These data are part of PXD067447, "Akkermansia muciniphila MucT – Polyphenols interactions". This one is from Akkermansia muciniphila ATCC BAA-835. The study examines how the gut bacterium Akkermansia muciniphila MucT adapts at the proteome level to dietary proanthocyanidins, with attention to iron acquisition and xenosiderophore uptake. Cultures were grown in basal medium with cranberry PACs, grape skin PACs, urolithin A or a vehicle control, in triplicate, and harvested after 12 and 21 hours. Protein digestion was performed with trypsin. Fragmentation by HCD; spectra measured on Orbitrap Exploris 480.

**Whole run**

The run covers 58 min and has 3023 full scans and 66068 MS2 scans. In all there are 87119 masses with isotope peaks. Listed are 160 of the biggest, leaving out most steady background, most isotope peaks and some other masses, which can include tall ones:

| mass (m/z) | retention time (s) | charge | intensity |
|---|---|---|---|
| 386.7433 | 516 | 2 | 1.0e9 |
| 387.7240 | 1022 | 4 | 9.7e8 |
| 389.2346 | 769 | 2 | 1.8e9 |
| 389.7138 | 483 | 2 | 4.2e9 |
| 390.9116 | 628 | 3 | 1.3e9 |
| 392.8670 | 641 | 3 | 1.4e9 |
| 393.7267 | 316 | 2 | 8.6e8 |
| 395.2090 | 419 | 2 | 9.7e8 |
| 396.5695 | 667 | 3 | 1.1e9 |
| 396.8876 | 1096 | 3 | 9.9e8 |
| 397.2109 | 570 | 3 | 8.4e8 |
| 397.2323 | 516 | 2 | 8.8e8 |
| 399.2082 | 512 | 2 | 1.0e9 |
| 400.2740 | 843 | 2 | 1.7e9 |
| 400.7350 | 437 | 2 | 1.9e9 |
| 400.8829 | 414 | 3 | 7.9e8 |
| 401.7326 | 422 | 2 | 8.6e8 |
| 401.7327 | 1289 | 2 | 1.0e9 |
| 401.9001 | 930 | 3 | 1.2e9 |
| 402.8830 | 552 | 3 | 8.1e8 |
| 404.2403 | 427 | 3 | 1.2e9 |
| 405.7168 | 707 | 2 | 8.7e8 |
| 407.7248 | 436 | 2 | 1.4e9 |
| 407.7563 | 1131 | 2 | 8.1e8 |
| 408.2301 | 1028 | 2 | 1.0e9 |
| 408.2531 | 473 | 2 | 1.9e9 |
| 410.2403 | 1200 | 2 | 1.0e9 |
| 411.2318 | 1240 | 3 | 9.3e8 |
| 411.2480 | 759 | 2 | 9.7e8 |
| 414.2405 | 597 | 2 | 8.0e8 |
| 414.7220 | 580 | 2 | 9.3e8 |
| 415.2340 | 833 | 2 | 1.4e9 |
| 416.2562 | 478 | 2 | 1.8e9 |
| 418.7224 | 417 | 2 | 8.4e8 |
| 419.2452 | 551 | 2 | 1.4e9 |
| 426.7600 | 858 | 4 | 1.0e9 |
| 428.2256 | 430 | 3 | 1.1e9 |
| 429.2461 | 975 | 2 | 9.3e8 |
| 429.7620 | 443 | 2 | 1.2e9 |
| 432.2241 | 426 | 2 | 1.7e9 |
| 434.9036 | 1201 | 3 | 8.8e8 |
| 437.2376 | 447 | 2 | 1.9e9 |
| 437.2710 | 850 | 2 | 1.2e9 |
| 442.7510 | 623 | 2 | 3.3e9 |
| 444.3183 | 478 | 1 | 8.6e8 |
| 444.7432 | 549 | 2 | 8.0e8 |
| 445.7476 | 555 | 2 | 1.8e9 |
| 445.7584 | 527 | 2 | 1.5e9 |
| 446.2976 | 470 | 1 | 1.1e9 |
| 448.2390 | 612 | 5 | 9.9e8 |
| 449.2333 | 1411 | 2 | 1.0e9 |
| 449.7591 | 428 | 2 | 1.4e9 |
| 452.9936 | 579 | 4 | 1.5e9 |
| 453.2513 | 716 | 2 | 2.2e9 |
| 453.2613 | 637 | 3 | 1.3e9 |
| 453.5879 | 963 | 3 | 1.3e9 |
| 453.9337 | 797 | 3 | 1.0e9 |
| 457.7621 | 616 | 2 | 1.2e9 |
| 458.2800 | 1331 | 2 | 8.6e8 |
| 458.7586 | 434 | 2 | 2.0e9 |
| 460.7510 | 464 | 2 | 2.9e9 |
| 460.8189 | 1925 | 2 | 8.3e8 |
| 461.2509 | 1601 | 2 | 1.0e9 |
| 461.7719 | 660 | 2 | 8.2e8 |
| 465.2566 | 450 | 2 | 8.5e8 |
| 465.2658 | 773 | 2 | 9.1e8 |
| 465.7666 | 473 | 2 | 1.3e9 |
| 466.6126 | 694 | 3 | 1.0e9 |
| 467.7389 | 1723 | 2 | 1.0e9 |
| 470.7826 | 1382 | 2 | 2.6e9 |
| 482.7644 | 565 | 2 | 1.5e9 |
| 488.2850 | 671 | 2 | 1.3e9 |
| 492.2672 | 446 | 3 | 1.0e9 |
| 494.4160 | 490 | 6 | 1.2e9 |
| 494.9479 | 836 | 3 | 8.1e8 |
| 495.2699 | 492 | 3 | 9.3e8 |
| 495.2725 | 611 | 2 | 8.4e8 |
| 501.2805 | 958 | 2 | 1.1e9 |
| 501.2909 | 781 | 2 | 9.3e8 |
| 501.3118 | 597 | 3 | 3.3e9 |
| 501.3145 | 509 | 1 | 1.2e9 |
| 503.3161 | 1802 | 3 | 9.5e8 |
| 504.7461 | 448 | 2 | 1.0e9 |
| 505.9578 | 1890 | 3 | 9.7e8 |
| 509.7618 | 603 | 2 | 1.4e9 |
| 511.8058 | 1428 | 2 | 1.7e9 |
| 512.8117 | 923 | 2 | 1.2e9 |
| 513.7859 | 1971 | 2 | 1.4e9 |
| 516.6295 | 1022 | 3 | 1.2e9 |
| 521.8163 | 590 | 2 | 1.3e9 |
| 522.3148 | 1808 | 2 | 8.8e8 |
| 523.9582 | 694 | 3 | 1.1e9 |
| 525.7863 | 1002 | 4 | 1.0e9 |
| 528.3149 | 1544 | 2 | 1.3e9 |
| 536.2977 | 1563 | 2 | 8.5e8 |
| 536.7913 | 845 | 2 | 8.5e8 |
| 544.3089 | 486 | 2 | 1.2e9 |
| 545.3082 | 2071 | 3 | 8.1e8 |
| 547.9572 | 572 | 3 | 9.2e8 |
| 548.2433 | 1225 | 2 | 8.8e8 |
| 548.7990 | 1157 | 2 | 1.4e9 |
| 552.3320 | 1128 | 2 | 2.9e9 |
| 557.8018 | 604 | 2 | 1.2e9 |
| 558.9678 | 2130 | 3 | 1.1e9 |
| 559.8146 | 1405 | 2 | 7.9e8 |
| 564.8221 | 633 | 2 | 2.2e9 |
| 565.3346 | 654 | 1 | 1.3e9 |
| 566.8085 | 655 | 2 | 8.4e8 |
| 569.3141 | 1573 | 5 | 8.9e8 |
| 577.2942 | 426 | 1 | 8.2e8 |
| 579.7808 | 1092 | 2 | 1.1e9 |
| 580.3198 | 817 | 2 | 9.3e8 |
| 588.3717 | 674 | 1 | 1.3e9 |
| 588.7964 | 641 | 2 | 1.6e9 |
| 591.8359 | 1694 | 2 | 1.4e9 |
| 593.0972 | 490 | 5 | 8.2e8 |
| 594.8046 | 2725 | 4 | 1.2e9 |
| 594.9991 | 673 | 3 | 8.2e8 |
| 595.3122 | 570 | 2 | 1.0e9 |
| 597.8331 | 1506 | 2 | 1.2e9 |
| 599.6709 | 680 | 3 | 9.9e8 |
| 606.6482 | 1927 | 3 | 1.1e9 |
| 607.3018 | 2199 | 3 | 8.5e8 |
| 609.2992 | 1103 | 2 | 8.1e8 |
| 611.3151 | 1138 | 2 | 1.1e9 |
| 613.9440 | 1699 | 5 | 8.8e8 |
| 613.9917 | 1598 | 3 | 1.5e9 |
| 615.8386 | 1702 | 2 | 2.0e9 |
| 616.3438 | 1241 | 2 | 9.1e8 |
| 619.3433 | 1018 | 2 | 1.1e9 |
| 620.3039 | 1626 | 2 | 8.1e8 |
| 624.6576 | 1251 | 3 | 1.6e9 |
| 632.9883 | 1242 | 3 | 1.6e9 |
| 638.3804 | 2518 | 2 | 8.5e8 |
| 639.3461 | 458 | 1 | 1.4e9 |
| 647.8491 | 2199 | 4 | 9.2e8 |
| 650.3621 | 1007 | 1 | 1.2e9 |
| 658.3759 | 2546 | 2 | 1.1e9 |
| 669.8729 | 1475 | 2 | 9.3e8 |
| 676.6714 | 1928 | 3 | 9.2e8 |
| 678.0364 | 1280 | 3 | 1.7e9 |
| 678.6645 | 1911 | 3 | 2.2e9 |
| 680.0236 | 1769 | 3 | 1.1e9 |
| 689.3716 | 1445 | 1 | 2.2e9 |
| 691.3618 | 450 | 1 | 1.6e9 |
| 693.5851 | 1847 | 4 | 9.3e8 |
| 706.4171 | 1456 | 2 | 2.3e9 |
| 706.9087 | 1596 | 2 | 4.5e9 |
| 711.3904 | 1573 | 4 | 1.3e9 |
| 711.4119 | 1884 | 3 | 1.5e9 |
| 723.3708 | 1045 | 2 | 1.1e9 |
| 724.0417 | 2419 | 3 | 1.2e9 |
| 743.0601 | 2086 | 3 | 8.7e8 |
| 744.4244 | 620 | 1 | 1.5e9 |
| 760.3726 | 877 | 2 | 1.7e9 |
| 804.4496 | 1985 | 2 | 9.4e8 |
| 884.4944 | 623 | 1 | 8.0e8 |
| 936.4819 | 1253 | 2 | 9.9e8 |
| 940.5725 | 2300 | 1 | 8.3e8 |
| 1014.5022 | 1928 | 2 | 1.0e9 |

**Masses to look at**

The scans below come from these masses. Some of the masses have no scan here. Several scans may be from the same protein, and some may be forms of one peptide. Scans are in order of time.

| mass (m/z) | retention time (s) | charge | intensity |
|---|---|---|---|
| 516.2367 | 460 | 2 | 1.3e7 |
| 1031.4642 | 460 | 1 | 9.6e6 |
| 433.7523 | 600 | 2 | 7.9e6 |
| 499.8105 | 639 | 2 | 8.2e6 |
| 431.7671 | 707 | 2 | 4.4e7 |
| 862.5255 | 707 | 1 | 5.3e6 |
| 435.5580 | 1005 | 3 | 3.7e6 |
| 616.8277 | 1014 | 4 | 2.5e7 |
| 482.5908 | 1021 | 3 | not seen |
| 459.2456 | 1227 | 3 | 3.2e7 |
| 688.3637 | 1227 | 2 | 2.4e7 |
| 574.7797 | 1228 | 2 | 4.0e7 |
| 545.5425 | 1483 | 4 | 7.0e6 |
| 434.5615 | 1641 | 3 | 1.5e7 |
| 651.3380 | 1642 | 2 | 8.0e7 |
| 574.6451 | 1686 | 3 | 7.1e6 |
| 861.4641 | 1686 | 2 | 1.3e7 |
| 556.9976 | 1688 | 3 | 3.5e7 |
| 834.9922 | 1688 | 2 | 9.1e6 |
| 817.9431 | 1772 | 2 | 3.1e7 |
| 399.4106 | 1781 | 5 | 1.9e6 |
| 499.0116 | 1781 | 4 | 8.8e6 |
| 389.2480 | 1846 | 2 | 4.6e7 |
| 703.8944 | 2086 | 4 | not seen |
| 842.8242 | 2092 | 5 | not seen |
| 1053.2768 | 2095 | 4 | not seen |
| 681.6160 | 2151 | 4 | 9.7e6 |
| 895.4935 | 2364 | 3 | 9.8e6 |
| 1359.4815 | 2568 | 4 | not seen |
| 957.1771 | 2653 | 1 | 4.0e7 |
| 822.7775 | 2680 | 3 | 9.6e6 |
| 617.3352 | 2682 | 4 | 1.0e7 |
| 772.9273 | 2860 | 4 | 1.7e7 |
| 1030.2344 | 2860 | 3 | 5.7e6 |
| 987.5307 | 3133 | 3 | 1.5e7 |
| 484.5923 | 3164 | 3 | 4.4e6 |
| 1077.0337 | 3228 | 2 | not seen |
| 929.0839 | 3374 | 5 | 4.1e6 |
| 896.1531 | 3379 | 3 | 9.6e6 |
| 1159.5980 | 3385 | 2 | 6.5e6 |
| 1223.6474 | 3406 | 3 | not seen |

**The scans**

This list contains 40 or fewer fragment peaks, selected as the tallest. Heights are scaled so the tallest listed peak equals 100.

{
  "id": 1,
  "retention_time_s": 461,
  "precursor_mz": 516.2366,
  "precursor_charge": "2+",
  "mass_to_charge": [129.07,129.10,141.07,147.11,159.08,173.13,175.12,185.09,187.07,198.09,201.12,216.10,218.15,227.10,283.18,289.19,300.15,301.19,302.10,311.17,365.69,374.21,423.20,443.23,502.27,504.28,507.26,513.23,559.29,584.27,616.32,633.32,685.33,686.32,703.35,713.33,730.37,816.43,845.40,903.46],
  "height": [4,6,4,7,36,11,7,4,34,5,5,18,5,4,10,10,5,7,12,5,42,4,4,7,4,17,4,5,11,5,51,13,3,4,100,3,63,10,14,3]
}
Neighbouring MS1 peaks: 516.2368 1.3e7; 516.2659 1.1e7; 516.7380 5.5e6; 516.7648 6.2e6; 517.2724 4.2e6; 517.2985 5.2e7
Call: DADPESQAAK (99%)
From: Thioredoxin domain (Amuc_1841, B2UN47)
Interpreted peaks: 730.37 (y7), 365.69 (y7++), 159.08 (a2), 187.07 (b2), 216.10 (int(SQ)), 504.28 (y5), 845.40 (y8), 633.32 (y6), 302.10 (b3), 289.19 (y3), 147.11 (y1), 129.10 (y1-H2O), 198.09 (int(SQ-H2O)), 513.23 (int(PESQA)), 201.12 (y2-NH3), 218.15 (y2), 584.27 (int(PESQAA)), 227.10 (int(PE)), 423.20 (y8++)

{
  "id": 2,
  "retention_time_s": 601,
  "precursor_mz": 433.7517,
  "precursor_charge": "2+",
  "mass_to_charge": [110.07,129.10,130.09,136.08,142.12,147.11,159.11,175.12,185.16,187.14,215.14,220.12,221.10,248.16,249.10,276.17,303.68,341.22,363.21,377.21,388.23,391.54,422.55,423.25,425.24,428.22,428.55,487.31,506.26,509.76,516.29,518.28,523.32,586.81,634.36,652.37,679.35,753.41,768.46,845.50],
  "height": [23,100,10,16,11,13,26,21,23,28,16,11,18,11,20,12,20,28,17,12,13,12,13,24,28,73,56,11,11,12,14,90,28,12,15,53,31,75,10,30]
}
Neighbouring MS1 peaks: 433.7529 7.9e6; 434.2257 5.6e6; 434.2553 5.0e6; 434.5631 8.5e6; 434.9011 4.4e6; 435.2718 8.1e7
Call: LTEFKTK (80%); else ITEFKTK (15%)
From: non-specific protein-tyrosine kinase (Amuc_2078, B2UPB6)
Interpreted peaks, assuming the first: 129.10 (y1-H2O), 753.41 (y6), 652.37 (y5), 523.32 (y4), 187.14 (a2), 425.24 (precursor-NH3++), 215.14 (b2), 634.36 (y5-H2O), 147.11 (y1), 377.21 (y6++), 506.26 (int(TEFK)), 248.16 (y2), 130.09 (y1-NH3)

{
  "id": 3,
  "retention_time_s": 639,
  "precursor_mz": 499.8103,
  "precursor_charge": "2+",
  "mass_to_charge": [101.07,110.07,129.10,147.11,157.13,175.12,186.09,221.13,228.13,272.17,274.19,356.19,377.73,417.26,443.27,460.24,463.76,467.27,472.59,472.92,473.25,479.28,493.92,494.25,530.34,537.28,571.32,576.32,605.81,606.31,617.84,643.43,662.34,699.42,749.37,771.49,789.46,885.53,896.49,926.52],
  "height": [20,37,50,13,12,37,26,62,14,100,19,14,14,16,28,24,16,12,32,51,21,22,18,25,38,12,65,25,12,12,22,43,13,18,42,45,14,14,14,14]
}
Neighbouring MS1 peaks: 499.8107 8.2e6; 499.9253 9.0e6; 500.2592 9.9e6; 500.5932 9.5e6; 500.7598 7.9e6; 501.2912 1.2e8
Call: LNQLINKR (99%)
From: non-specific protein-tyrosine kinase (Amuc_2078, B2UPB6)
Interpreted peaks: 771.49 (y6), 643.43 (y5), 530.34 (y4), 175.12 (y1), 443.27 (y7++), 101.07 (imm. Q), 417.26 (y3), 356.19 (b3), 885.53 (y7), 377.73 (y6-NH3++), 228.13 (b2)

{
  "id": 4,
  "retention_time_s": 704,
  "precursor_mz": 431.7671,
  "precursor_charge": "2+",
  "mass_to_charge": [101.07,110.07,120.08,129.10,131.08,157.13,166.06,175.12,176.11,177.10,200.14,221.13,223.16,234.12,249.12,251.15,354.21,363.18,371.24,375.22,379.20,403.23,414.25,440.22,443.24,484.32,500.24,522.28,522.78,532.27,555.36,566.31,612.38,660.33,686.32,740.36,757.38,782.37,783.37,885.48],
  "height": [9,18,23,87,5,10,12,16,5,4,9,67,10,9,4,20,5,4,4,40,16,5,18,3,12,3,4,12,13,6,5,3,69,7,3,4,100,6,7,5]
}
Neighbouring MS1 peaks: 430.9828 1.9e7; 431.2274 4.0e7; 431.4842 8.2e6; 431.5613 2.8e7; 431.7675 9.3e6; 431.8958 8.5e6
Call: LHGALPVR (99%)
From: Type II secretion system protein E (Amuc_1585, B2ULL8)
Interpreted peaks: 612.38 (y6), 375.22 (y7++), 251.15 (b2), 110.07 (imm. H), 175.12 (y1), 223.16 (a2), 555.36 (y5), 354.21 (y3-NH3), 371.24 (y3), 484.32 (y4)
Probable second peptide in the scan: TFSAKPQEVER (3+, m/z 431.23): 249.12 (b2), 403.23 (y3), 532.27 (y4), 660.33 (y5), 757.38 (y6), 885.48 (y7)

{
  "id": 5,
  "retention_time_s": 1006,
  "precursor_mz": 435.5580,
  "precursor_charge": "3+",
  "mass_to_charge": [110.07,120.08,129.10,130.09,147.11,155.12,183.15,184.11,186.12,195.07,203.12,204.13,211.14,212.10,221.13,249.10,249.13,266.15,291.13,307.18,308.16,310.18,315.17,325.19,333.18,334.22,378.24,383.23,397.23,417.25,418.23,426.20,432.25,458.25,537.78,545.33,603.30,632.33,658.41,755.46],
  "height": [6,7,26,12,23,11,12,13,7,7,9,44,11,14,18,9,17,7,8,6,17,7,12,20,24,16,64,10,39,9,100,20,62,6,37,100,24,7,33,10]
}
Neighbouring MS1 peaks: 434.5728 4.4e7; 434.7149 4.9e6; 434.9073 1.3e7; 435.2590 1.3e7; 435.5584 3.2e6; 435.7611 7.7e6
Call: VMANMNIAERR (90%)
From: Type II secretion system protein E (Amuc_1585, B2ULL8)
Interpreted peaks: 537.78 (y9++), 603.30 (y10++), 203.12 (a2), 266.15 (y4++)
Probable second peptide in the scan: NPLIVEGK (2+, m/z 435.26): 147.11 (y1), 204.13 (y2), 212.10 (b2), 325.19 (b3), 333.18 (y3), 432.25 (y4), 545.33 (y5), 658.41 (y6), 755.46 (y7)

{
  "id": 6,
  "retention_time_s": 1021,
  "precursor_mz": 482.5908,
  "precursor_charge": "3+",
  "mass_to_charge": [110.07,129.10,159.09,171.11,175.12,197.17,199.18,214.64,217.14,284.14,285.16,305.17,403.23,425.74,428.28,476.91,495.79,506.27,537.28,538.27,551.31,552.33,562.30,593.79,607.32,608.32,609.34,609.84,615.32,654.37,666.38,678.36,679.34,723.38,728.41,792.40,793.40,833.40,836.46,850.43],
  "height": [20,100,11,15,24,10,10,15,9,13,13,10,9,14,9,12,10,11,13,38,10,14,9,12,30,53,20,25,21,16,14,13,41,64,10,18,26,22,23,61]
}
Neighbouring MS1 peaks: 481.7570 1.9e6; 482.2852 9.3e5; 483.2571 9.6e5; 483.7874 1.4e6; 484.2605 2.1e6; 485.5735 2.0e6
Call: KLEPWIDNM[Oxidation]RK (60%)
From: Thioredoxin domain (Amuc_1841, B2UN47), if the peptide is right
Interpreted peaks: 129.10 (y1-H2O), 723.38 (precursor++), 538.27 (y8++), 615.32 (y5-CH4SO), 792.40 (y6), 654.37 (b5), 476.91 (precursor-NH3+++), 593.79 (y9-H2O++), 159.09 (imm. W), 506.27 (y8-CH4SO++), 728.41 (y6-CH4SO)
Probable second peptide in the scan: LGNAGFVER (2+, m/z 481.76): 171.11 (b2), 175.12 (y1), 285.16 (b3), 403.23 (y3), 607.32 (y5), 678.36 (y6)

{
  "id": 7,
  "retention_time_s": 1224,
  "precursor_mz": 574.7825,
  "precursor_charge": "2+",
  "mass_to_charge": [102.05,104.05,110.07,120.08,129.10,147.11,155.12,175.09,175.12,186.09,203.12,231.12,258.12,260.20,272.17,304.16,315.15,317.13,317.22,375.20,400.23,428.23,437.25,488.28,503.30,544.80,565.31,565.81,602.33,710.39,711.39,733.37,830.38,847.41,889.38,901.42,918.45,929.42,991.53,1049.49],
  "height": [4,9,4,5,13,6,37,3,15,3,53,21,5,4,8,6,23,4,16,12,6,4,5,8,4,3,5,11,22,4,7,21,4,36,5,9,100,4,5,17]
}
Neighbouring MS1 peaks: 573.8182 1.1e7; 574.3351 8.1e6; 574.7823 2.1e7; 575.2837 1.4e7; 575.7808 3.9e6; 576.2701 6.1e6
Call: VMANMNIAER (99%)
From: Type II secretion system protein E (Amuc_1585, B2ULL8)
Interpreted peaks: 918.45 (y8), 203.12 (a2), 847.41 (y7), 602.33 (y5), 231.12 (b2), 733.37 (y6), 1049.49 (y9), 175.12 (y1), 375.20 (y3), 901.42 (y8-NH3), 104.05 (imm. M), 488.28 (y4), 304.16 (y2), 317.13 (int(MAN)), 830.38 (y7-NH3), 186.09 (int(AN))

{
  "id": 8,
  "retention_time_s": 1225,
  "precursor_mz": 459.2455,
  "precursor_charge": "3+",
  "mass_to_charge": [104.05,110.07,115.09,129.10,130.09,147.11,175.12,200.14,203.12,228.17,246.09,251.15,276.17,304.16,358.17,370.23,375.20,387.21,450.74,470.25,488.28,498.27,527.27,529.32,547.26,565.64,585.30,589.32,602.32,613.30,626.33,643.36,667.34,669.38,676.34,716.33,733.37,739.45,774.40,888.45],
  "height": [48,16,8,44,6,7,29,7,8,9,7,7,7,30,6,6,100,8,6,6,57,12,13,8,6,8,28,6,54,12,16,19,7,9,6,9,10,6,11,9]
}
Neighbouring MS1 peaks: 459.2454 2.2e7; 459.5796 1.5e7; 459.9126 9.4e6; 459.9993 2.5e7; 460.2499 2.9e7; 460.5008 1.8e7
Against scan 7, the neutral mass is about 227.16 Da heavier. Recurring here: scan 7's y1, y2, y3, y4, y5 and y6.
Call: VKVMANMNIAER (98%)
From: Type II secretion system protein E (Amuc_1585, B2ULL8)
Interpreted peaks: 375.20 (y3), 488.28 (y4), 602.32 (y5), 104.05 (imm. M), 304.16 (y2), 175.12 (y1), 585.30 (y5-NH3), 643.36 (b6), 626.33 (b6-NH3), 774.40 (b7), 733.37 (y6), 888.45 (b8), 716.33 (y6-NH3), 228.17 (b2), 529.32 (b5), 246.09 (int(NM)), 358.17 (y3-NH3)

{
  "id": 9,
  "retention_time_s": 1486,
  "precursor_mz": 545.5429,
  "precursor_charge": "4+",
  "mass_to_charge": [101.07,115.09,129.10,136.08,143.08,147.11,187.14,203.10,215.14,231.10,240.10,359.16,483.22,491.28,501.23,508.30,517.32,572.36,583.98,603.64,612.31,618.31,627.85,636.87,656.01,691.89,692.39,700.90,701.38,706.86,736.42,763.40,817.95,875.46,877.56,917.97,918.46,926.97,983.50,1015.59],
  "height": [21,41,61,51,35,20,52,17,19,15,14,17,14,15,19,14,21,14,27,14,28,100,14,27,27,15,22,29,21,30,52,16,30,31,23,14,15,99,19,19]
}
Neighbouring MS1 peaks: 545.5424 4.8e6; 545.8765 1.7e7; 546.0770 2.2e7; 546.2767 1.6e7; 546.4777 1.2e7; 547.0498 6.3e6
Call: KLEPWIDNMRKHINQEK (90%)
From: Thioredoxin domain (Amuc_1841, B2UN47)
Interpreted peaks: 129.10 (y1-H2O), 706.86 (y11++), 101.07 (imm. Q), 147.11 (y1), 501.23 (y4-NH3), 763.40 (y12++), 603.64 (y14+++)

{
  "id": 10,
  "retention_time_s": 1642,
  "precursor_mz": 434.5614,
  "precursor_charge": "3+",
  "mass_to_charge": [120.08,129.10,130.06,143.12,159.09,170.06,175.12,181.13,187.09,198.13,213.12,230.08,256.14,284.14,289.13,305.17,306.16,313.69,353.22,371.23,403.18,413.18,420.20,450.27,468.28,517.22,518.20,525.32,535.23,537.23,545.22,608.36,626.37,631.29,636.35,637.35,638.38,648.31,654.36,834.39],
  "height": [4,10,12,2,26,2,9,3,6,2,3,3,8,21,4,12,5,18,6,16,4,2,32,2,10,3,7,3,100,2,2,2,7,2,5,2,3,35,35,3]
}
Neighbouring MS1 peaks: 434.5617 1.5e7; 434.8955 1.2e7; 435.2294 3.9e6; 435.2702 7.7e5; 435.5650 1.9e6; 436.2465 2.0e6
Call: KLEPWIDNMR (99%)
From: Thioredoxin domain (Amuc_1841, B2UN47)
Interpreted peaks: 535.23 (y4), 648.31 (y5), 654.36 (b5), 420.20 (y3), 159.09 (imm. W), 284.14 (int(PW)), 371.23 (b3), 468.28 (b4), 175.12 (y1), 256.14 (int(PW-CO)), 626.37 (a5), 518.20 (y4-NH3), 353.22 (b3-H2O), 306.16 (y2), 636.35 (b5-H2O), 289.13 (y2-NH3), 403.18 (y3-NH3), 230.08 (int(DN)), 517.22 (y4-H2O), 834.39 (y6), 450.27 (b4-H2O), 631.29 (y5-NH3), 413.18 (int(EPW))

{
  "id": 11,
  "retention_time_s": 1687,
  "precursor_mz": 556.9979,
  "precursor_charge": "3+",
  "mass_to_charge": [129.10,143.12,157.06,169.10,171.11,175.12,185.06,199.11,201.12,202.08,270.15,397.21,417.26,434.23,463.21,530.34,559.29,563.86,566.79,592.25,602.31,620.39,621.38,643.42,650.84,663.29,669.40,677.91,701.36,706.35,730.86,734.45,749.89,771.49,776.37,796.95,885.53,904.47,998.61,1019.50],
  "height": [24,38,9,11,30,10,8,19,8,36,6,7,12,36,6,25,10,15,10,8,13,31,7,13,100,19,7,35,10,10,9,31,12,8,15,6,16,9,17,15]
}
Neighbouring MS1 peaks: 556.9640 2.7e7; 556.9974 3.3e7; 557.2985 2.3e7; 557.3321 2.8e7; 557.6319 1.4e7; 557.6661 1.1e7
Compared with scan 3, the neutral mass is about 670.37 Da heavier. The peaks in common include scan 3's y1, y3, y4, y5, y6 and y7.
Call: SNLDLKLNQLINKR (99%)
From: non-specific protein-tyrosine kinase (Amuc_2078, B2UPB6)
Interpreted peaks: 202.08 (b2), 677.91 (y11++), 734.45 (y12++), 530.34 (y4), 998.61 (y8), 885.53 (y7), 563.86 (y9++), 643.42 (y5), 417.26 (y3), 175.12 (y1), 185.06 (b2-NH3), 771.49 (y6), 669.40 (y11-NH3++)
Probable second peptide in the scan: GIPTPAIDKLAEQGCR (3+, m/z 556.96): 171.11 (b2), 463.21 (y4), 592.25 (y5), 663.29 (y6), 776.37 (y7), 904.47 (y8), 1019.50 (y9)

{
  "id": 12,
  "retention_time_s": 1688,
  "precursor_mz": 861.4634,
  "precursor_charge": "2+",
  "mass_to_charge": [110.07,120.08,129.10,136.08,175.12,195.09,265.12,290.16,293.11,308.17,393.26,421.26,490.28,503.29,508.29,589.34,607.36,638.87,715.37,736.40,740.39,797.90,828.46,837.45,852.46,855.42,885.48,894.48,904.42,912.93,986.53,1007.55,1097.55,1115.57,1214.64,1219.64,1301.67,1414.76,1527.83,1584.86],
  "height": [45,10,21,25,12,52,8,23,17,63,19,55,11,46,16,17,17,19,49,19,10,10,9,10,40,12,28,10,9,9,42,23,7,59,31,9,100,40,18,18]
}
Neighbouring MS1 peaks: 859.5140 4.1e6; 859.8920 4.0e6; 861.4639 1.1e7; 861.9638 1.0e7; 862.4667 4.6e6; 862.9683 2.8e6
Call: HGLISVETGLPDSGIAR (99%)
From: non-specific protein-tyrosine kinase (Amuc_2078, B2UPB6)
Interpreted peaks: 1301.67 (y13), 308.17 (b3), 1115.57 (y11), 421.26 (b4), 195.09 (b2), 715.37 (y7), 503.29 (y5), 110.07 (imm. H), 986.53 (y10), 1414.76 (y14), 852.46 (precursor-H2O++), 1214.64 (y12), 885.48 (y9), 1007.55 (b10), 290.16 (b3-H2O), 393.26 (a4), 736.40 (b7), 1584.86 (y16), 1527.83 (y15), 589.34 (b6-H2O), 607.36 (b6), 508.29 (b5), 175.12 (y1), 490.28 (b5-H2O), 837.45 (b8), 1219.64 (b12), 828.46 (y8), 1097.55 (y11-H2O)

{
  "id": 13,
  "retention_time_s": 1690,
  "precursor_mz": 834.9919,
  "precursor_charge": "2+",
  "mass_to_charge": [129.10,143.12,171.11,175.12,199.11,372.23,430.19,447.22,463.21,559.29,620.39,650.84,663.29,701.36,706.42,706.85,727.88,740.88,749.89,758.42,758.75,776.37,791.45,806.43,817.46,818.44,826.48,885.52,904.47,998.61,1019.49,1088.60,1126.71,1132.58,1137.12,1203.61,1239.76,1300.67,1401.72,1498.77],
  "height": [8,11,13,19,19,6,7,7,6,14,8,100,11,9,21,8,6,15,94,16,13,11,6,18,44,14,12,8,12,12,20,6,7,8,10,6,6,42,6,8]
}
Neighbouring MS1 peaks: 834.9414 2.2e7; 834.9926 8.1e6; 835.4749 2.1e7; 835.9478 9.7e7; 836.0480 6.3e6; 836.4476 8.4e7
The same neutral mass as scan 11, at another charge and at about the same time. Recurring here: scan 11's y1, y7 and y8.
Call: SNLDLKLNQLINKR (90%)
From: non-specific protein-tyrosine kinase (Amuc_2078, B2UPB6)
Interpreted peaks: 175.12 (y1), 826.48 (precursor-NH3++), 998.61 (y8), 620.39 (y10++), 885.52 (y7), 430.19 (b4), 1126.71 (y9)

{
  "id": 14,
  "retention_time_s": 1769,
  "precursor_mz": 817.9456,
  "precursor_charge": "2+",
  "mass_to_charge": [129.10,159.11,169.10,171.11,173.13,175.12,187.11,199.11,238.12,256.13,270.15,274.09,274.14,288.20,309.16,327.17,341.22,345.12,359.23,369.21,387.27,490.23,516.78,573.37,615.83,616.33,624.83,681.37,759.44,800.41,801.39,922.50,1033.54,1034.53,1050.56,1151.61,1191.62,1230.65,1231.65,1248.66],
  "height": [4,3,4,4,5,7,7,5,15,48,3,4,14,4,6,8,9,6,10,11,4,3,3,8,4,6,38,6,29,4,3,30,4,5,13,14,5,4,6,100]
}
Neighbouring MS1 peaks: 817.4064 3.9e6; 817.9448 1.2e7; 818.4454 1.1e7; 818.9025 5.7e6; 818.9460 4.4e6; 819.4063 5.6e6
Call: VSSLPTQYGESVVLR (99%)
From: Type II secretion system protein E (Amuc_1585, B2ULL8)
Interpreted peaks: 1248.66 (y11), 256.13 (b3-H2O), 624.83 (y11++), 922.50 (y8), 759.44 (y7), 274.14 (b3), 1151.61 (y10), 1050.56 (y9), 369.21 (b4-H2O), 327.17 (int(PTQ)), 573.37 (y5), 175.12 (y1), 187.11 (b2), 681.37 (y12++), 309.16 (int(PTQ-H2O)), 616.33 (y11-NH3++), 1231.65 (y11-H2O isotope), 199.11 (int(PT)), 1230.65 (y11-H2O), 171.11 (int(PT-CO)), 169.10 (b2-H2O), 387.27 (y3), 288.20 (y2), 615.83 (y11-H2O++), 1033.54 (y9-NH3), 490.23 (int(PTQY)), 159.11 (a2), 516.78 (y9-H2O++)

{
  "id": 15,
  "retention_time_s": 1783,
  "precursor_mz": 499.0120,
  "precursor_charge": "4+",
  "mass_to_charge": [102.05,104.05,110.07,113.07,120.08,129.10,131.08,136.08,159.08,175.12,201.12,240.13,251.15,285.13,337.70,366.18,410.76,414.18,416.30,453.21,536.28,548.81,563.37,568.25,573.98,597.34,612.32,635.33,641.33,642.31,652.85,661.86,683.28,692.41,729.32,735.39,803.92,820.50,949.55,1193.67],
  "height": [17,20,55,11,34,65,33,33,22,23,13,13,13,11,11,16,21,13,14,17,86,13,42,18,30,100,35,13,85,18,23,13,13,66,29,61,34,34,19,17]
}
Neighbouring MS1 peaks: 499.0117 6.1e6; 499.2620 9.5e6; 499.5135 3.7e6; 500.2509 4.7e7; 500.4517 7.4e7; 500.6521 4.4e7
Call: ASDIHFEPFEKEFKIR (99%)
From: Type II secretion system protein E (Amuc_1585, B2ULL8)
Interpreted peaks: 597.34 (y9++), 536.28 (y12+++), 641.33 (y15+++), 692.41 (y5), 735.39 (y11++), 110.07 (imm. H), 563.37 (y4), 612.32 (y14+++), 120.08 (imm. F), 820.50 (y6), 803.92 (y12++), 131.08 (a2), 573.98 (y13+++), 652.85 (y10-H2O++), 175.12 (y1), 159.08 (b2), 410.76 (y6++), 949.55 (y7), 453.21 (int(SDIH)), 102.05 (imm. E), 1193.67 (y9), 366.18 (int(DIH)), 416.30 (y3), 661.86 (y10++), 414.18 (int(HFE)), 251.15 (int(IH)), 548.81 (y8++), 285.13 (int(HF)), 337.70 (y5-H2O++)

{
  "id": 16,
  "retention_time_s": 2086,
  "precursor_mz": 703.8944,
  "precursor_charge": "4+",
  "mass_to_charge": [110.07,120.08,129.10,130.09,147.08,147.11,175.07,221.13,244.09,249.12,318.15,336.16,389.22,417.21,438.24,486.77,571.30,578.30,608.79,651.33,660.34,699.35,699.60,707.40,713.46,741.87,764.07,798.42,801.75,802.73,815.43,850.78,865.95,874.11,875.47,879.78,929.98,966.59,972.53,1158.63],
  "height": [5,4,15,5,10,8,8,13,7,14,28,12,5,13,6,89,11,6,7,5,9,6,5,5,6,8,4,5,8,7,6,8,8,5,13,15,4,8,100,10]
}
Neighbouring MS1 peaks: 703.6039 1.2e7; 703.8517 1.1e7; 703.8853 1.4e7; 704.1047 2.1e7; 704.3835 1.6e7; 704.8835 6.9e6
Call: KGLTSILLQQTTDTTGIIRPLGENSR (60%)
From: non-specific protein-tyrosine kinase (Amuc_2078, B2UPB6), if the peptide is right
Interpreted peaks: 865.95 (y16++), 713.46 (b7), 815.43 (y15++), 438.24 (y12+++), 707.40 (y13++), 929.98 (y17++)
Probable second peptide in the scan: TFSVPPGFQSALR (2+, m/z 703.88): 249.12 (b2), 336.16 (b3), 875.47 (y8), 972.53 (y9), 1158.63 (y11)

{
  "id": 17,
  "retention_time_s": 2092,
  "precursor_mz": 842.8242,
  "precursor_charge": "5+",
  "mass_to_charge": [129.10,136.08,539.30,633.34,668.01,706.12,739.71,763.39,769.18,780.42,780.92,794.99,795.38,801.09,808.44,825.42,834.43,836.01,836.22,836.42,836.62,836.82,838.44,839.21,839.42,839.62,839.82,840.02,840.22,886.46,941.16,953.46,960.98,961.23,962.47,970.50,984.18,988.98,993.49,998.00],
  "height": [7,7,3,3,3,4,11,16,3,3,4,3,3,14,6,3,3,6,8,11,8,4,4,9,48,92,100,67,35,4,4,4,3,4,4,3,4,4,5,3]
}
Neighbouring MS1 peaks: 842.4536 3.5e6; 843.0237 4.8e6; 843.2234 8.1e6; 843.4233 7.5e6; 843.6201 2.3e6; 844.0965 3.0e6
Call: QIEHYNEAYLEYQKIAGSAGSQNPIAVSLRDRMNSTR (60%)
From: non-specific protein-tyrosine kinase (Amuc_2078, B2UPB6), if the peptide is right
Interpreted peaks: 839.82 (precursor-NH3^5 2nd isotope), 839.62 (precursor-NH3^5 isotope), 840.02 (precursor-NH3^5 3rd isotope), 839.42 (precursor-NH3^5), 763.39 (y22+++), 801.09 (y23+++), 739.71 (y21+++), 839.21 (precursor-H2O^5), 136.08 (imm. Y), 808.44 (y14++), 886.46 (y25+++), 953.46 (b15-NH3++), 988.98 (b16-NH3++), 539.30 (y14+++), 668.01 (y18+++)

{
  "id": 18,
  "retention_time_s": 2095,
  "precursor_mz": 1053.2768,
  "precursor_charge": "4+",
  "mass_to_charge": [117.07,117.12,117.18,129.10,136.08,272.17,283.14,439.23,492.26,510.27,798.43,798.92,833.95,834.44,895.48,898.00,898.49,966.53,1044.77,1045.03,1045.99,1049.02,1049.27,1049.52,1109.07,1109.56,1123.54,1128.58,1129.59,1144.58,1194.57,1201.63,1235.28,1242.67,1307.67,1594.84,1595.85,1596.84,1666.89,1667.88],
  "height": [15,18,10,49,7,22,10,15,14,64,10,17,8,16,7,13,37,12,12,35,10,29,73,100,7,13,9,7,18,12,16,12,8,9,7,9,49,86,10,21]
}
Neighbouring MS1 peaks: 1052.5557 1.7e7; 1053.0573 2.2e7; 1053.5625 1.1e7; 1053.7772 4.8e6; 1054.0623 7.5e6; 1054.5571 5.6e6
Call: QIEHYNEAYLEYQKIAGSAGSQNPIAVSLRDRMNSTR (60%)
From: non-specific protein-tyrosine kinase (Amuc_2078, B2UPB6), if the peptide is right
Interpreted peaks: 1049.52 (precursor-NH3++++ 2nd isotope), 1049.27 (precursor-NH3++++ isotope), 1049.02 (precursor-NH3++++), 1109.56 (y21++ isotope), 1201.63 (b32+++), 1144.58 (y22++), 1109.07 (y21++), 136.08 (imm. Y)
Probable second peptide in the scan: FYKAPQQLYAAQFYIPR (2+, m/z 1052.56): 272.17 (y2), 439.23 (b3), 510.27 (b4), 1128.58 (y9), 1594.84 (y13)

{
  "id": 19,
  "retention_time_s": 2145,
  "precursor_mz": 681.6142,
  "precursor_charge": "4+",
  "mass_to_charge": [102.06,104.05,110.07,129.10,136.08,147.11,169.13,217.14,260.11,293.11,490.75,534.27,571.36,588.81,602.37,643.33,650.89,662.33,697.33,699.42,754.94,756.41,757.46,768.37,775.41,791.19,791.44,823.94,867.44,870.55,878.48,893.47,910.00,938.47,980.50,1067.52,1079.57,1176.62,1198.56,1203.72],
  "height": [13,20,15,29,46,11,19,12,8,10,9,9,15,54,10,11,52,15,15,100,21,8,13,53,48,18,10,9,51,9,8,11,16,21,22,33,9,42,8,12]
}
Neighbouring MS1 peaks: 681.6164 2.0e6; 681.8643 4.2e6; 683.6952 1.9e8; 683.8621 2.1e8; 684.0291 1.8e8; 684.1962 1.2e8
Call: YRVDGALYEMQPPPVHLSVPVISR (99%)
From: Type II secretion system protein E (Amuc_1585, B2ULL8)
Interpreted peaks: 699.42 (y13++), 650.89 (y12++), 775.41 (b7), 136.08 (imm. Y), 1067.52 (b9), 938.47 (b8), 754.94 (y14-NH3++), 104.05 (imm. M), 571.36 (y5), 662.33 (b6), 110.07 (imm. H), 757.46 (y7), 102.06 (imm. E), 1203.72 (y11), 293.11 (int(YE)), 602.37 (y11++), 870.55 (y8), 534.27 (b4), 1198.56 (b10), 260.11 (int(MQ))

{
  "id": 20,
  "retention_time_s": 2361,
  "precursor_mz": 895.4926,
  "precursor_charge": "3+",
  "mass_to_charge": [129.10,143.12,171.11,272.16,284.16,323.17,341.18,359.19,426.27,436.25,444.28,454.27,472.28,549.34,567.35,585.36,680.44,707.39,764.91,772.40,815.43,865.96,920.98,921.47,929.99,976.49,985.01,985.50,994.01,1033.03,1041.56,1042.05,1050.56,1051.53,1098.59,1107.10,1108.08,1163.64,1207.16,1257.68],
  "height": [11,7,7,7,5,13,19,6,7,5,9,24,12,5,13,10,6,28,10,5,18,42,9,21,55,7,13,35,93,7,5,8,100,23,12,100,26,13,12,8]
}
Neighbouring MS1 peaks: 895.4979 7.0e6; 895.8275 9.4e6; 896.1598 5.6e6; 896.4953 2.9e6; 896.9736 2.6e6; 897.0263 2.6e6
Call: GLTSILLQQTTDTTGIIRPLGENSR (99%)
From: non-specific protein-tyrosine kinase (Amuc_2078, B2UPB6)
Interpreted peaks: 1050.56 (y19++), 1107.10 (y20++), 994.01 (y18++), 929.99 (y17++), 865.96 (y16++), 985.50 (y18-NH3++), 707.39 (y13++), 454.27 (b5-H2O), 921.47 (y17-NH3++), 341.18 (b4-H2O), 815.43 (y15++), 1163.64 (y21++), 567.35 (b6-H2O), 985.01 (y18-H2O++), 1098.59 (y20-NH3++), 1207.16 (y22++), 472.28 (b5), 585.36 (b6), 764.91 (y14++), 920.98 (y17-H2O++), 444.28 (a5), 1257.68 (y23++), 1042.05 (y19-NH3++), 171.11 (b2), 143.12 (a2), 272.16 (b3), 359.19 (b4), 680.44 (b7-H2O), 772.40 (y7)

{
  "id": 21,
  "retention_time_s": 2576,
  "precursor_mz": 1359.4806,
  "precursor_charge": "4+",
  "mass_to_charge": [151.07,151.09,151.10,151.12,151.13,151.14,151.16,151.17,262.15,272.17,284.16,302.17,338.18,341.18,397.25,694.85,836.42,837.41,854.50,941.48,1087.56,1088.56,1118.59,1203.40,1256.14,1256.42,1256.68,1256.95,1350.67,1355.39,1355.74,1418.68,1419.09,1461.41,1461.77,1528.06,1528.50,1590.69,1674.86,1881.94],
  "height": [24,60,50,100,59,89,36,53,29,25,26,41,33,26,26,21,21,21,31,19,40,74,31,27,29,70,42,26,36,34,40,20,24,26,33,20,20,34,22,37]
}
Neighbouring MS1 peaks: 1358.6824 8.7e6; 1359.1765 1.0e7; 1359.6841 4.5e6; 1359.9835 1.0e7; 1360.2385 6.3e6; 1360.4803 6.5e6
Call: no peptide assigned

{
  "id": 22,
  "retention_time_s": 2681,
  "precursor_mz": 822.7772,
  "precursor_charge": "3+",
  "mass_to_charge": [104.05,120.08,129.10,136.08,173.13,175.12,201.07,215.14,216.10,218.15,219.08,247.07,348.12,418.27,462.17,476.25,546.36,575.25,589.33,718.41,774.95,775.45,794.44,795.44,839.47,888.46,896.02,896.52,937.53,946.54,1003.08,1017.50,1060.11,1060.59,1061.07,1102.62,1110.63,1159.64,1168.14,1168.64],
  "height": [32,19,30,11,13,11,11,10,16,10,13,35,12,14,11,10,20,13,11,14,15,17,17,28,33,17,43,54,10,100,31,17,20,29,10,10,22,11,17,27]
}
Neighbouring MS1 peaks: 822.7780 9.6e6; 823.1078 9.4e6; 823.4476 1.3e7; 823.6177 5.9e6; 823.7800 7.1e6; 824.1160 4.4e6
Call: MDTNLTLELFIGRGMIDKSLAK (99%)
From: Type II secretion system protein E (Amuc_1585, B2ULL8)
Interpreted peaks: 946.54 (y17++), 896.52 (y16++ isotope), 896.02 (y16++), 247.07 (b2), 839.47 (y15++), 104.05 (imm. M), 1003.08 (y18++), 129.10 (y1-H2O), 1168.64 (y21++ isotope), 1110.63 (y20++), 1060.11 (y19++), 546.36 (y5), 120.08 (imm. F), 775.45 (y14++ isotope), 1168.14 (y21++), 216.10 (int(TN)), 774.95 (y14++), 418.27 (y4), 718.41 (y13++), 219.08 (a2), 575.25 (b5), 348.12 (b3), 1159.64 (y21-NH3++), 462.17 (b4), 215.14 (int(LT)), 937.53 (y17-H2O++), 218.15 (y2)

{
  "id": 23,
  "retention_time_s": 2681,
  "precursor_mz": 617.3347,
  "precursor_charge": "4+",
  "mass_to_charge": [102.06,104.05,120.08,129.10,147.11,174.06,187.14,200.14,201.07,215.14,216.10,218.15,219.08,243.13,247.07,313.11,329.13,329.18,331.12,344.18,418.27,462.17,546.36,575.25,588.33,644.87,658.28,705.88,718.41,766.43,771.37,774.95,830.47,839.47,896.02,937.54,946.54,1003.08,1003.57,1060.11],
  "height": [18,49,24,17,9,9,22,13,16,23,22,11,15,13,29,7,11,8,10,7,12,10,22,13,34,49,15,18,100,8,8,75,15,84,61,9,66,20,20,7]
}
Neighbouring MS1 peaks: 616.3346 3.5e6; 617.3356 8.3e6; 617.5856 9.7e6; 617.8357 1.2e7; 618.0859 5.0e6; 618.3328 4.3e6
The same neutral mass as scan 22, in a different charge state and at about the same time. Recurring here: that scan's y4, y5, y13++, y14++, y15++, y16++, y17++ and y18++.
Call: MDTNLTLELFIGRGMIDKSLAK (99%)
From: Type II secretion system protein E (Amuc_1585, B2ULL8)
Interpreted peaks: 718.41 (y13++), 839.47 (y15++), 774.95 (y14++), 946.54 (y17++), 896.02 (y16++), 644.87 (y12++), 104.05 (imm. M), 588.33 (y11++), 247.07 (b2), 120.08 (imm. F), 215.14 (int(LT)), 216.10 (int(TN)), 187.14 (int(LT-CO)), 546.36 (y5), 1003.08 (y18++), 102.06 (imm. E), 129.10 (y1-H2O), 658.28 (b6-H2O), 219.08 (a2), 830.47 (y15-H2O++), 243.13 (int(LE)), 200.14 (y2-H2O), 575.25 (b5), 418.27 (y4), 218.15 (y2), 331.12 (int(DTN)), 462.17 (b4), 147.11 (y1), 937.54 (y17-H2O++), 329.18 (int(TNL)), 771.37 (b7-H2O), 766.43 (y14-NH3++), 344.18 (int(TLE)), 313.11 (int(DTN-H2O))

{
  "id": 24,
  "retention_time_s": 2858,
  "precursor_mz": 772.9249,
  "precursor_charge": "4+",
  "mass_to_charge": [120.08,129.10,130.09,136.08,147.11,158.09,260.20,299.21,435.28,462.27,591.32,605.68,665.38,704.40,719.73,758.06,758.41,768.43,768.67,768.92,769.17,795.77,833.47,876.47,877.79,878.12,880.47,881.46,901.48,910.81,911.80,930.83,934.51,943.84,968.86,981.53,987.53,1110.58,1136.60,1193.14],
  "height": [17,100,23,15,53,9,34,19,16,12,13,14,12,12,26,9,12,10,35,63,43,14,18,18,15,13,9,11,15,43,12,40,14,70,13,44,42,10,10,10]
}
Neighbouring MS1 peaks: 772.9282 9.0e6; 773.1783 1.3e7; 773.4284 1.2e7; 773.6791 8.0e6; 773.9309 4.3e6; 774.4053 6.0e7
Call: KGIYELLDINDTLRDMITDRAPSVVLK (99%)
From: Type II secretion system protein E (Amuc_1585, B2ULL8)
Interpreted peaks: 129.10 (y1-H2O), 943.84 (b25+++), 768.92 (precursor-NH3++++ isotope), 147.11 (y1), 981.53 (b26+++), 769.17 (precursor-NH3++++ 2nd isotope), 910.81 (b24+++), 987.53 (y26+++), 930.83 (y24+++), 768.67 (precursor-NH3++++), 260.20 (y2), 719.73 (y19+++), 130.09 (y1-NH3), 299.21 (b3), 876.47 (y23+++), 833.47 (y22+++), 435.28 (y8++), 136.08 (imm. Y), 877.79 (b23+++), 795.77 (y21+++), 605.68 (y16+++), 591.32 (b5), 704.40 (b6), 665.38 (y12++), 462.27 (b4), 768.43 (precursor-H2O++++), 1136.60 (y20++), 1110.58 (b19++), 1193.14 (y21++), 880.47 (b15++)

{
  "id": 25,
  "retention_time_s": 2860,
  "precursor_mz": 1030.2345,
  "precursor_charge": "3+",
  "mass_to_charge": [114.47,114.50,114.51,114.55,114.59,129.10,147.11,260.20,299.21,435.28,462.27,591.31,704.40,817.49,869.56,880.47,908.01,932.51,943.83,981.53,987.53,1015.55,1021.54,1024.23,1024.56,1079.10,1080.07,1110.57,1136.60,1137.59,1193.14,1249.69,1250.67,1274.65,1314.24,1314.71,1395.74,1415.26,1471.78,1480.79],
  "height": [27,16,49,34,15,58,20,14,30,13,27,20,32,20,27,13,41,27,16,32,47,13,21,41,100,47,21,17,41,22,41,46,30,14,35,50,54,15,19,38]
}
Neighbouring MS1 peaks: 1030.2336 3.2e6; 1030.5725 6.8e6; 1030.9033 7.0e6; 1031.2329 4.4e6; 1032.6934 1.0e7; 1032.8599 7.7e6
Same neutral mass as scan 24, at another charge and at about the same time. Shared peaks include that scan's b15++, b19++, y1, y2, y8++, y20++, y21++ and y26+++.
Call: KGIYELLDINDTLRDMITDRAPSVVLK (90%)
From: Type II secretion system protein E (Amuc_1585, B2ULL8)
Interpreted peaks: 1024.56 (precursor-NH3+++), 129.10 (y1-H2O), 1395.74 (y24++), 1079.10 (y19++), 987.53 (y26+++), 1249.69 (y22++), 1136.60 (y20++), 908.01 (y16++), 1193.14 (y21++), 1024.23 (precursor-H2O+++), 1480.79 (y26++), 704.40 (b6), 299.21 (b3), 869.56 (y8), 932.51 (b8), 462.27 (b4), 591.31 (b5), 817.49 (b7), 147.11 (y1), 1471.78 (b26++), 1110.57 (b19++), 1415.26 (b25++), 1274.65 (b11), 260.20 (y2), 435.28 (y8++), 880.47 (b15++)

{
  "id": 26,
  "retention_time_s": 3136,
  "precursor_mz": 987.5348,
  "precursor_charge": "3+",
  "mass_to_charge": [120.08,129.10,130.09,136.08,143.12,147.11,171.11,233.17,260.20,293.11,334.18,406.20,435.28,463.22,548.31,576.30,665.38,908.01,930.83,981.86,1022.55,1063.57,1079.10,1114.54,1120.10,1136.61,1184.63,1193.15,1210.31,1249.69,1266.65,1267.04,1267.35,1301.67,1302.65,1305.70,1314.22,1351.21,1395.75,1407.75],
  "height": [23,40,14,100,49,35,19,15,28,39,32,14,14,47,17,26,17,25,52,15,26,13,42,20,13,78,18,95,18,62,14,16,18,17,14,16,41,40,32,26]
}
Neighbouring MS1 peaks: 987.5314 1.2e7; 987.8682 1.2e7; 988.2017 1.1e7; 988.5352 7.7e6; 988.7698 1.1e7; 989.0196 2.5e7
Against scan 24, this peptide measures about 128.09 Da lighter. The peaks in common include scan 24's y1, y2, y8++, y12++, y20++, y21++ and y24+++. Moved by the same mass: that scan's b4 to 334.18 (b3 here), b5 to 463.22 (b4 here), b6 to 576.30 (b5 here).
Call: GIYELLDINDTLRDMITDRAPSVVLK (99%)
From: Type II secretion system protein E (Amuc_1585, B2ULL8)
Interpreted peaks: 136.08 (imm. Y), 1193.15 (y21++), 1136.61 (y20++), 1249.69 (y22++), 930.83 (y24+++), 143.12 (a2), 463.22 (b4), 1079.10 (y19++), 1314.22 (y23++), 1351.21 (b24++), 129.10 (y1-H2O), 293.11 (int(YE)), 147.11 (y1), 334.18 (b3), 1395.75 (y24++), 260.20 (y2), 1022.55 (y18++), 576.30 (b5), 1407.75 (b25++), 908.01 (y16++), 171.11 (b2), 1184.63 (y21-NH3++), 548.31 (a5), 1301.67 (b23++), 665.38 (y12++), 1305.70 (y23-NH3++), 981.86 (precursor-NH3+++), 406.20 (int(IYE)), 130.09 (y1-NH3), 435.28 (y8++)

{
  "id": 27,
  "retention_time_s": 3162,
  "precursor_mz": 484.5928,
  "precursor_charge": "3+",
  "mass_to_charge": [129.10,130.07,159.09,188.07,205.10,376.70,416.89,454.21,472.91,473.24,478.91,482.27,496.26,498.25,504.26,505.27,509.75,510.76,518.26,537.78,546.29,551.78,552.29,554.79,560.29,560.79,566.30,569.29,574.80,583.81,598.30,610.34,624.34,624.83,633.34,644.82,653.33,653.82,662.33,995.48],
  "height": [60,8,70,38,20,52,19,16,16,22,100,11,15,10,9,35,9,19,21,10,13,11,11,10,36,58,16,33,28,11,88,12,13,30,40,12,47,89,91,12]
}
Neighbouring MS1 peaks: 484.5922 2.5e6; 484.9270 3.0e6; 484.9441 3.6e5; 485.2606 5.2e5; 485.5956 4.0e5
Call: no confident match

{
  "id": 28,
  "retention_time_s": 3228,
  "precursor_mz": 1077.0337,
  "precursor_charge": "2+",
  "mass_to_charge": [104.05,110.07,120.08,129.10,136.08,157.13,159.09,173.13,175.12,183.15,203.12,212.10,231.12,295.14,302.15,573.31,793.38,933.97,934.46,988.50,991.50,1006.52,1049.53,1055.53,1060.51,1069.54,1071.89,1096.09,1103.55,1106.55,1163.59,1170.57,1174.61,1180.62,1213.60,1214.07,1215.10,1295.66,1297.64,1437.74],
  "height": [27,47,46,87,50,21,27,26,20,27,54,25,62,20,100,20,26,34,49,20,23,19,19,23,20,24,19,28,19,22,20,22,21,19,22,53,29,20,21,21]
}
Call: no reliable match

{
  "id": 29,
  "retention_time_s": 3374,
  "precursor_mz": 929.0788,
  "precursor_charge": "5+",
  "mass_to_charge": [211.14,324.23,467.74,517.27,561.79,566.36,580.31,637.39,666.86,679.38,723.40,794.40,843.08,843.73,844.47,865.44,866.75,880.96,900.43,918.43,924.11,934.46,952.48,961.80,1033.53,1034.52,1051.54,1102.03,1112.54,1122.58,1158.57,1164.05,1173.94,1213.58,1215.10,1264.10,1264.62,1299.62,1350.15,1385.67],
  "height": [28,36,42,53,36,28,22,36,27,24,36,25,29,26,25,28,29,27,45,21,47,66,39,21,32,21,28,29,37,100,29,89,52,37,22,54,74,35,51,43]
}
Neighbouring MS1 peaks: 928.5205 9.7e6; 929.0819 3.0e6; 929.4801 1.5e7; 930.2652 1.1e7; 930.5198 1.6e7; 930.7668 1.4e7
Call: unidentified

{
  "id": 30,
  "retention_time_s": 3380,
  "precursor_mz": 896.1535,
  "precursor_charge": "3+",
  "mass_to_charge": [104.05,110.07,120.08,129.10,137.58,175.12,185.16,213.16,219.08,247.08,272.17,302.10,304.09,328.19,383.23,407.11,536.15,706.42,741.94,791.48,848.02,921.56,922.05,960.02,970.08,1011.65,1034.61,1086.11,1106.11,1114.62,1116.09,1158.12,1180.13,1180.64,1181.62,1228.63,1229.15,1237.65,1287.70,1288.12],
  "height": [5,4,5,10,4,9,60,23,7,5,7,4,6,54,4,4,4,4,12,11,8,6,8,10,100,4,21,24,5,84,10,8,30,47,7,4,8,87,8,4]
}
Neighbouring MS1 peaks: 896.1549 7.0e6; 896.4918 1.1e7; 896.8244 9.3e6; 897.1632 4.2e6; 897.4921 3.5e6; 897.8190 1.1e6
Call: LVDMGCEPFLVAASLEGVLAQRLVR (99%)
From: Type II secretion system protein E (Amuc_1585, B2ULL8)
Interpreted peaks: 970.08 (y18++), 1237.65 (y23++), 1114.62 (y21++), 185.16 (a2), 328.19 (b3), 1180.64 (y22++ isotope), 1180.13 (y22++), 1086.11 (y20++), 213.16 (b2), 1034.61 (y19++), 741.94 (y14++), 791.48 (y15++), 175.12 (y1), 848.02 (y16++), 1229.15 (y23-NH3++), 219.08 (int(DM-CO)), 921.56 (y17++), 304.09 (int(DMG)), 1106.11 (y21-NH3++), 120.08 (imm. F), 247.08 (int(DM)), 104.05 (imm. M), 1011.65 (y9), 706.42 (y13++), 407.11 (int(DMGC)), 1228.63 (y23-H2O++)

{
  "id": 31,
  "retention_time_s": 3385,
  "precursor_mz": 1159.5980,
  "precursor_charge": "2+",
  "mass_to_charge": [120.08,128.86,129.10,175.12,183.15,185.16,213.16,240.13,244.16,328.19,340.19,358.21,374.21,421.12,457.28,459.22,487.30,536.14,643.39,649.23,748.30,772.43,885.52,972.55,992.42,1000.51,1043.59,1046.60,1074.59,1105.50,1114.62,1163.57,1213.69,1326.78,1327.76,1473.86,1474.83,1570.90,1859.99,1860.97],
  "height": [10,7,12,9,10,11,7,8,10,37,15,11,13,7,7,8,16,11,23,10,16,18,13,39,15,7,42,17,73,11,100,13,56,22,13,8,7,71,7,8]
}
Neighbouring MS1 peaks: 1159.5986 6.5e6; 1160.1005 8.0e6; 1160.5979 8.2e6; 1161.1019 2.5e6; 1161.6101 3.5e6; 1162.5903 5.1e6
Compared with scan 30, this peptide measures about 368.26 Da lighter. Recurring here: that scan's b2, b3 and y1. Shifted by that mass: that scan's y9 to 643.39 (y6 here).
Call: LVDMGCEPFLVAASLEGVLAQR (99%)
From: Type II secretion system protein E (Amuc_1585, B2ULL8)
Interpreted peaks: 1114.62 (y11), 1570.90 (y15), 1213.69 (y12), 1043.59 (y10), 972.55 (y9), 328.19 (b3), 643.39 (y6), 1326.78 (y13), 772.43 (y7), 748.30 (b7), 487.30 (y4), 992.42 (b9), 885.52 (y8), 374.21 (y3), 185.16 (a2), 1105.50 (b10), 358.21 (int(PFL)), 120.08 (imm. F), 175.12 (y1), 213.16 (b2), 457.28 (int(PFLV)), 421.12 (int(MGCE))

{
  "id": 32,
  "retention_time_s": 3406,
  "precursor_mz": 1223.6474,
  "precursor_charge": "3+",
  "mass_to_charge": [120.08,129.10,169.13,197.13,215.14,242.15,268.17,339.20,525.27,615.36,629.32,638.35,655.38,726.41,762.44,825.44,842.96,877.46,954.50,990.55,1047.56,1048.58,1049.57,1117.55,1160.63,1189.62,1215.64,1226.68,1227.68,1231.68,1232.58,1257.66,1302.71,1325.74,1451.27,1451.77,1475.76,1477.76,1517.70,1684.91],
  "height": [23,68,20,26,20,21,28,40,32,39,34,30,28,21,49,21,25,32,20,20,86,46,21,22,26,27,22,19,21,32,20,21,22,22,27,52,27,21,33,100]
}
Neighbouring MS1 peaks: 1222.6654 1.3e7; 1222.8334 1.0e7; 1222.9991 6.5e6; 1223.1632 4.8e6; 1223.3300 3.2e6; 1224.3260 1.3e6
Call: VLTAEDPVEYDIDGIIQIPINEAIGLDFPMVLR (90%)
From: Type II secretion system protein E (Amuc_1585, B2ULL8)
Interpreted peaks: 1684.91 (y15), 1047.56 (y9), 762.44 (y6), 339.20 (int(QIP)), 615.36 (y5), 629.32 (b6), 1517.70 (b14), 525.27 (int(PINEA)), 877.46 (y7), 1231.68 (y11), 638.35 (int(PINEAI)), 1160.63 (y10), 197.13 (int(PV)), 842.96 (y15++), 120.08 (imm. F), 1117.55 (b10), 242.15 (int(IQ)), 825.44 (b8), 954.50 (b9), 215.14 (int(LT)), 1232.58 (b11), 990.55 (y8), 169.13 (int(PV-CO))

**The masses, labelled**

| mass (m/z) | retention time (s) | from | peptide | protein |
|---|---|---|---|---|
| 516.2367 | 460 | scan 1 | DADPESQAAK | Thioredoxin domain (B2UN47) |
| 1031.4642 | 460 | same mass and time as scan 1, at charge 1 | DADPESQAAK | Thioredoxin domain (B2UN47) |
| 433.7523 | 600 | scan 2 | LTEFKTK (I or L uncertain) | non-specific protein-tyrosine kinase (B2UPB6) |
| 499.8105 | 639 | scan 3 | LNQLINKR | non-specific protein-tyrosine kinase (B2UPB6) |
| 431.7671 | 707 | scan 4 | LHGALPVR | Type II secretion system protein E (B2ULL8) |
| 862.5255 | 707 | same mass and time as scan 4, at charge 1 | LHGALPVR | Type II secretion system protein E (B2ULL8) |
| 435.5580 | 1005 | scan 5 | VMANMNIAERR | Type II secretion system protein E (B2ULL8) |
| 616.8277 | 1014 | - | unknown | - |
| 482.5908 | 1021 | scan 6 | KLEPWIDNM[Oxidation]RK (uncertain) | Thioredoxin domain (B2UN47), if the peptide is right |
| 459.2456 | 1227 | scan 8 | VKVMANMNIAER | Type II secretion system protein E (B2ULL8) |
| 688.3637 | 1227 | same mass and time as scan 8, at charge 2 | VKVMANMNIAER | Type II secretion system protein E (B2ULL8) |
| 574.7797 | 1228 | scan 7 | VMANMNIAER | Type II secretion system protein E (B2ULL8) |
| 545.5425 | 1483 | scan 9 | KLEPWIDNMRKHINQEK | Thioredoxin domain (B2UN47) |
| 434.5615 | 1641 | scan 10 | KLEPWIDNMR | Thioredoxin domain (B2UN47) |
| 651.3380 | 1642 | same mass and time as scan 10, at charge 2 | KLEPWIDNMR | Thioredoxin domain (B2UN47) |
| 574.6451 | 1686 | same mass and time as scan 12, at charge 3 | HGLISVETGLPDSGIAR | non-specific protein-tyrosine kinase (B2UPB6) |
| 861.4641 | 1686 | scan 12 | HGLISVETGLPDSGIAR | non-specific protein-tyrosine kinase (B2UPB6) |
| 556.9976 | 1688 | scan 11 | SNLDLKLNQLINKR | non-specific protein-tyrosine kinase (B2UPB6) |
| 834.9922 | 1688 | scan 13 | SNLDLKLNQLINKR | non-specific protein-tyrosine kinase (B2UPB6) |
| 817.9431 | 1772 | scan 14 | VSSLPTQYGESVVLR | Type II secretion system protein E (B2ULL8) |
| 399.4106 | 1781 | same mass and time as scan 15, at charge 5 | ASDIHFEPFEKEFKIR | Type II secretion system protein E (B2ULL8) |
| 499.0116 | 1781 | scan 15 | ASDIHFEPFEKEFKIR | Type II secretion system protein E (B2ULL8) |
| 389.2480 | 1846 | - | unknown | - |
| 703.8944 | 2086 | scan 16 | KGLTSILLQQTTDTTGIIRPLGENSR (uncertain) | non-specific protein-tyrosine kinase (B2UPB6), if the peptide is right |
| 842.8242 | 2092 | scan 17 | QIEHYNEAYLEYQKIAGSAGSQNPIAVSLRDRMNSTR (uncertain) | non-specific protein-tyrosine kinase (B2UPB6), if the peptide is right |
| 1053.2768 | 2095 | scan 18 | QIEHYNEAYLEYQKIAGSAGSQNPIAVSLRDRMNSTR (uncertain) | non-specific protein-tyrosine kinase (B2UPB6), if the peptide is right |
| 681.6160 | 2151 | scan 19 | YRVDGALYEMQPPPVHLSVPVISR | Type II secretion system protein E (B2ULL8) |
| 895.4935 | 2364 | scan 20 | GLTSILLQQTTDTTGIIRPLGENSR | non-specific protein-tyrosine kinase (B2UPB6) |
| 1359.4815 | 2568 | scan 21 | unknown | - |
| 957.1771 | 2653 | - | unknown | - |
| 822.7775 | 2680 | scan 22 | MDTNLTLELFIGRGMIDKSLAK | Type II secretion system protein E (B2ULL8) |
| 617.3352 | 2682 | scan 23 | MDTNLTLELFIGRGMIDKSLAK | Type II secretion system protein E (B2ULL8) |
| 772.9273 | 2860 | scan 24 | KGIYELLDINDTLRDMITDRAPSVVLK | Type II secretion system protein E (B2ULL8) |
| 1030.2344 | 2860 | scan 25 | KGIYELLDINDTLRDMITDRAPSVVLK | Type II secretion system protein E (B2ULL8) |
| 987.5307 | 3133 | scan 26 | GIYELLDINDTLRDMITDRAPSVVLK | Type II secretion system protein E (B2ULL8) |
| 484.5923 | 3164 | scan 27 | unknown | - |
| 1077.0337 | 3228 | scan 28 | unknown | - |
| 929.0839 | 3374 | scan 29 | unknown | - |
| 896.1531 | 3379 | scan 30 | LVDMGCEPFLVAASLEGVLAQRLVR | Type II secretion system protein E (B2ULL8) |
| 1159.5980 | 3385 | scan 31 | LVDMGCEPFLVAASLEGVLAQR | Type II secretion system protein E (B2ULL8) |
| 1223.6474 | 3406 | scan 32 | VLTAEDPVEYDIDGIIQIPINEAIGLDFPMVLR | Type II secretion system protein E (B2ULL8) |

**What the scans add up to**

- Scans 1, 9 and 10: 3 peptides of Thioredoxin domain (Amuc_1841, B2UN47). These scans cover residues 288-314 of its 314 residues. Scan 6 may belong here too.
- Scans 2, 3, 11, 12, 13 and 20: 5 peptides of non-specific protein-tyrosine kinase (Amuc_2078, B2UPB6). These scans cover residues 298-304, 353-369, 418-431 and 646-670 of its 800 residues. Scans 16, 17 and 18 may belong here too.
- Scans 4, 5, 7, 8, 14, 15, 19, 22, 23, 24, 25, 26, 30, 31 and 32: 13 peptides of Type II secretion system protein E (Amuc_1585, B2ULL8). These scans cover residues 1-22, 86-93, 188-240, 260-274, 337-369, 419-443 and 493-519 of its 552 residues.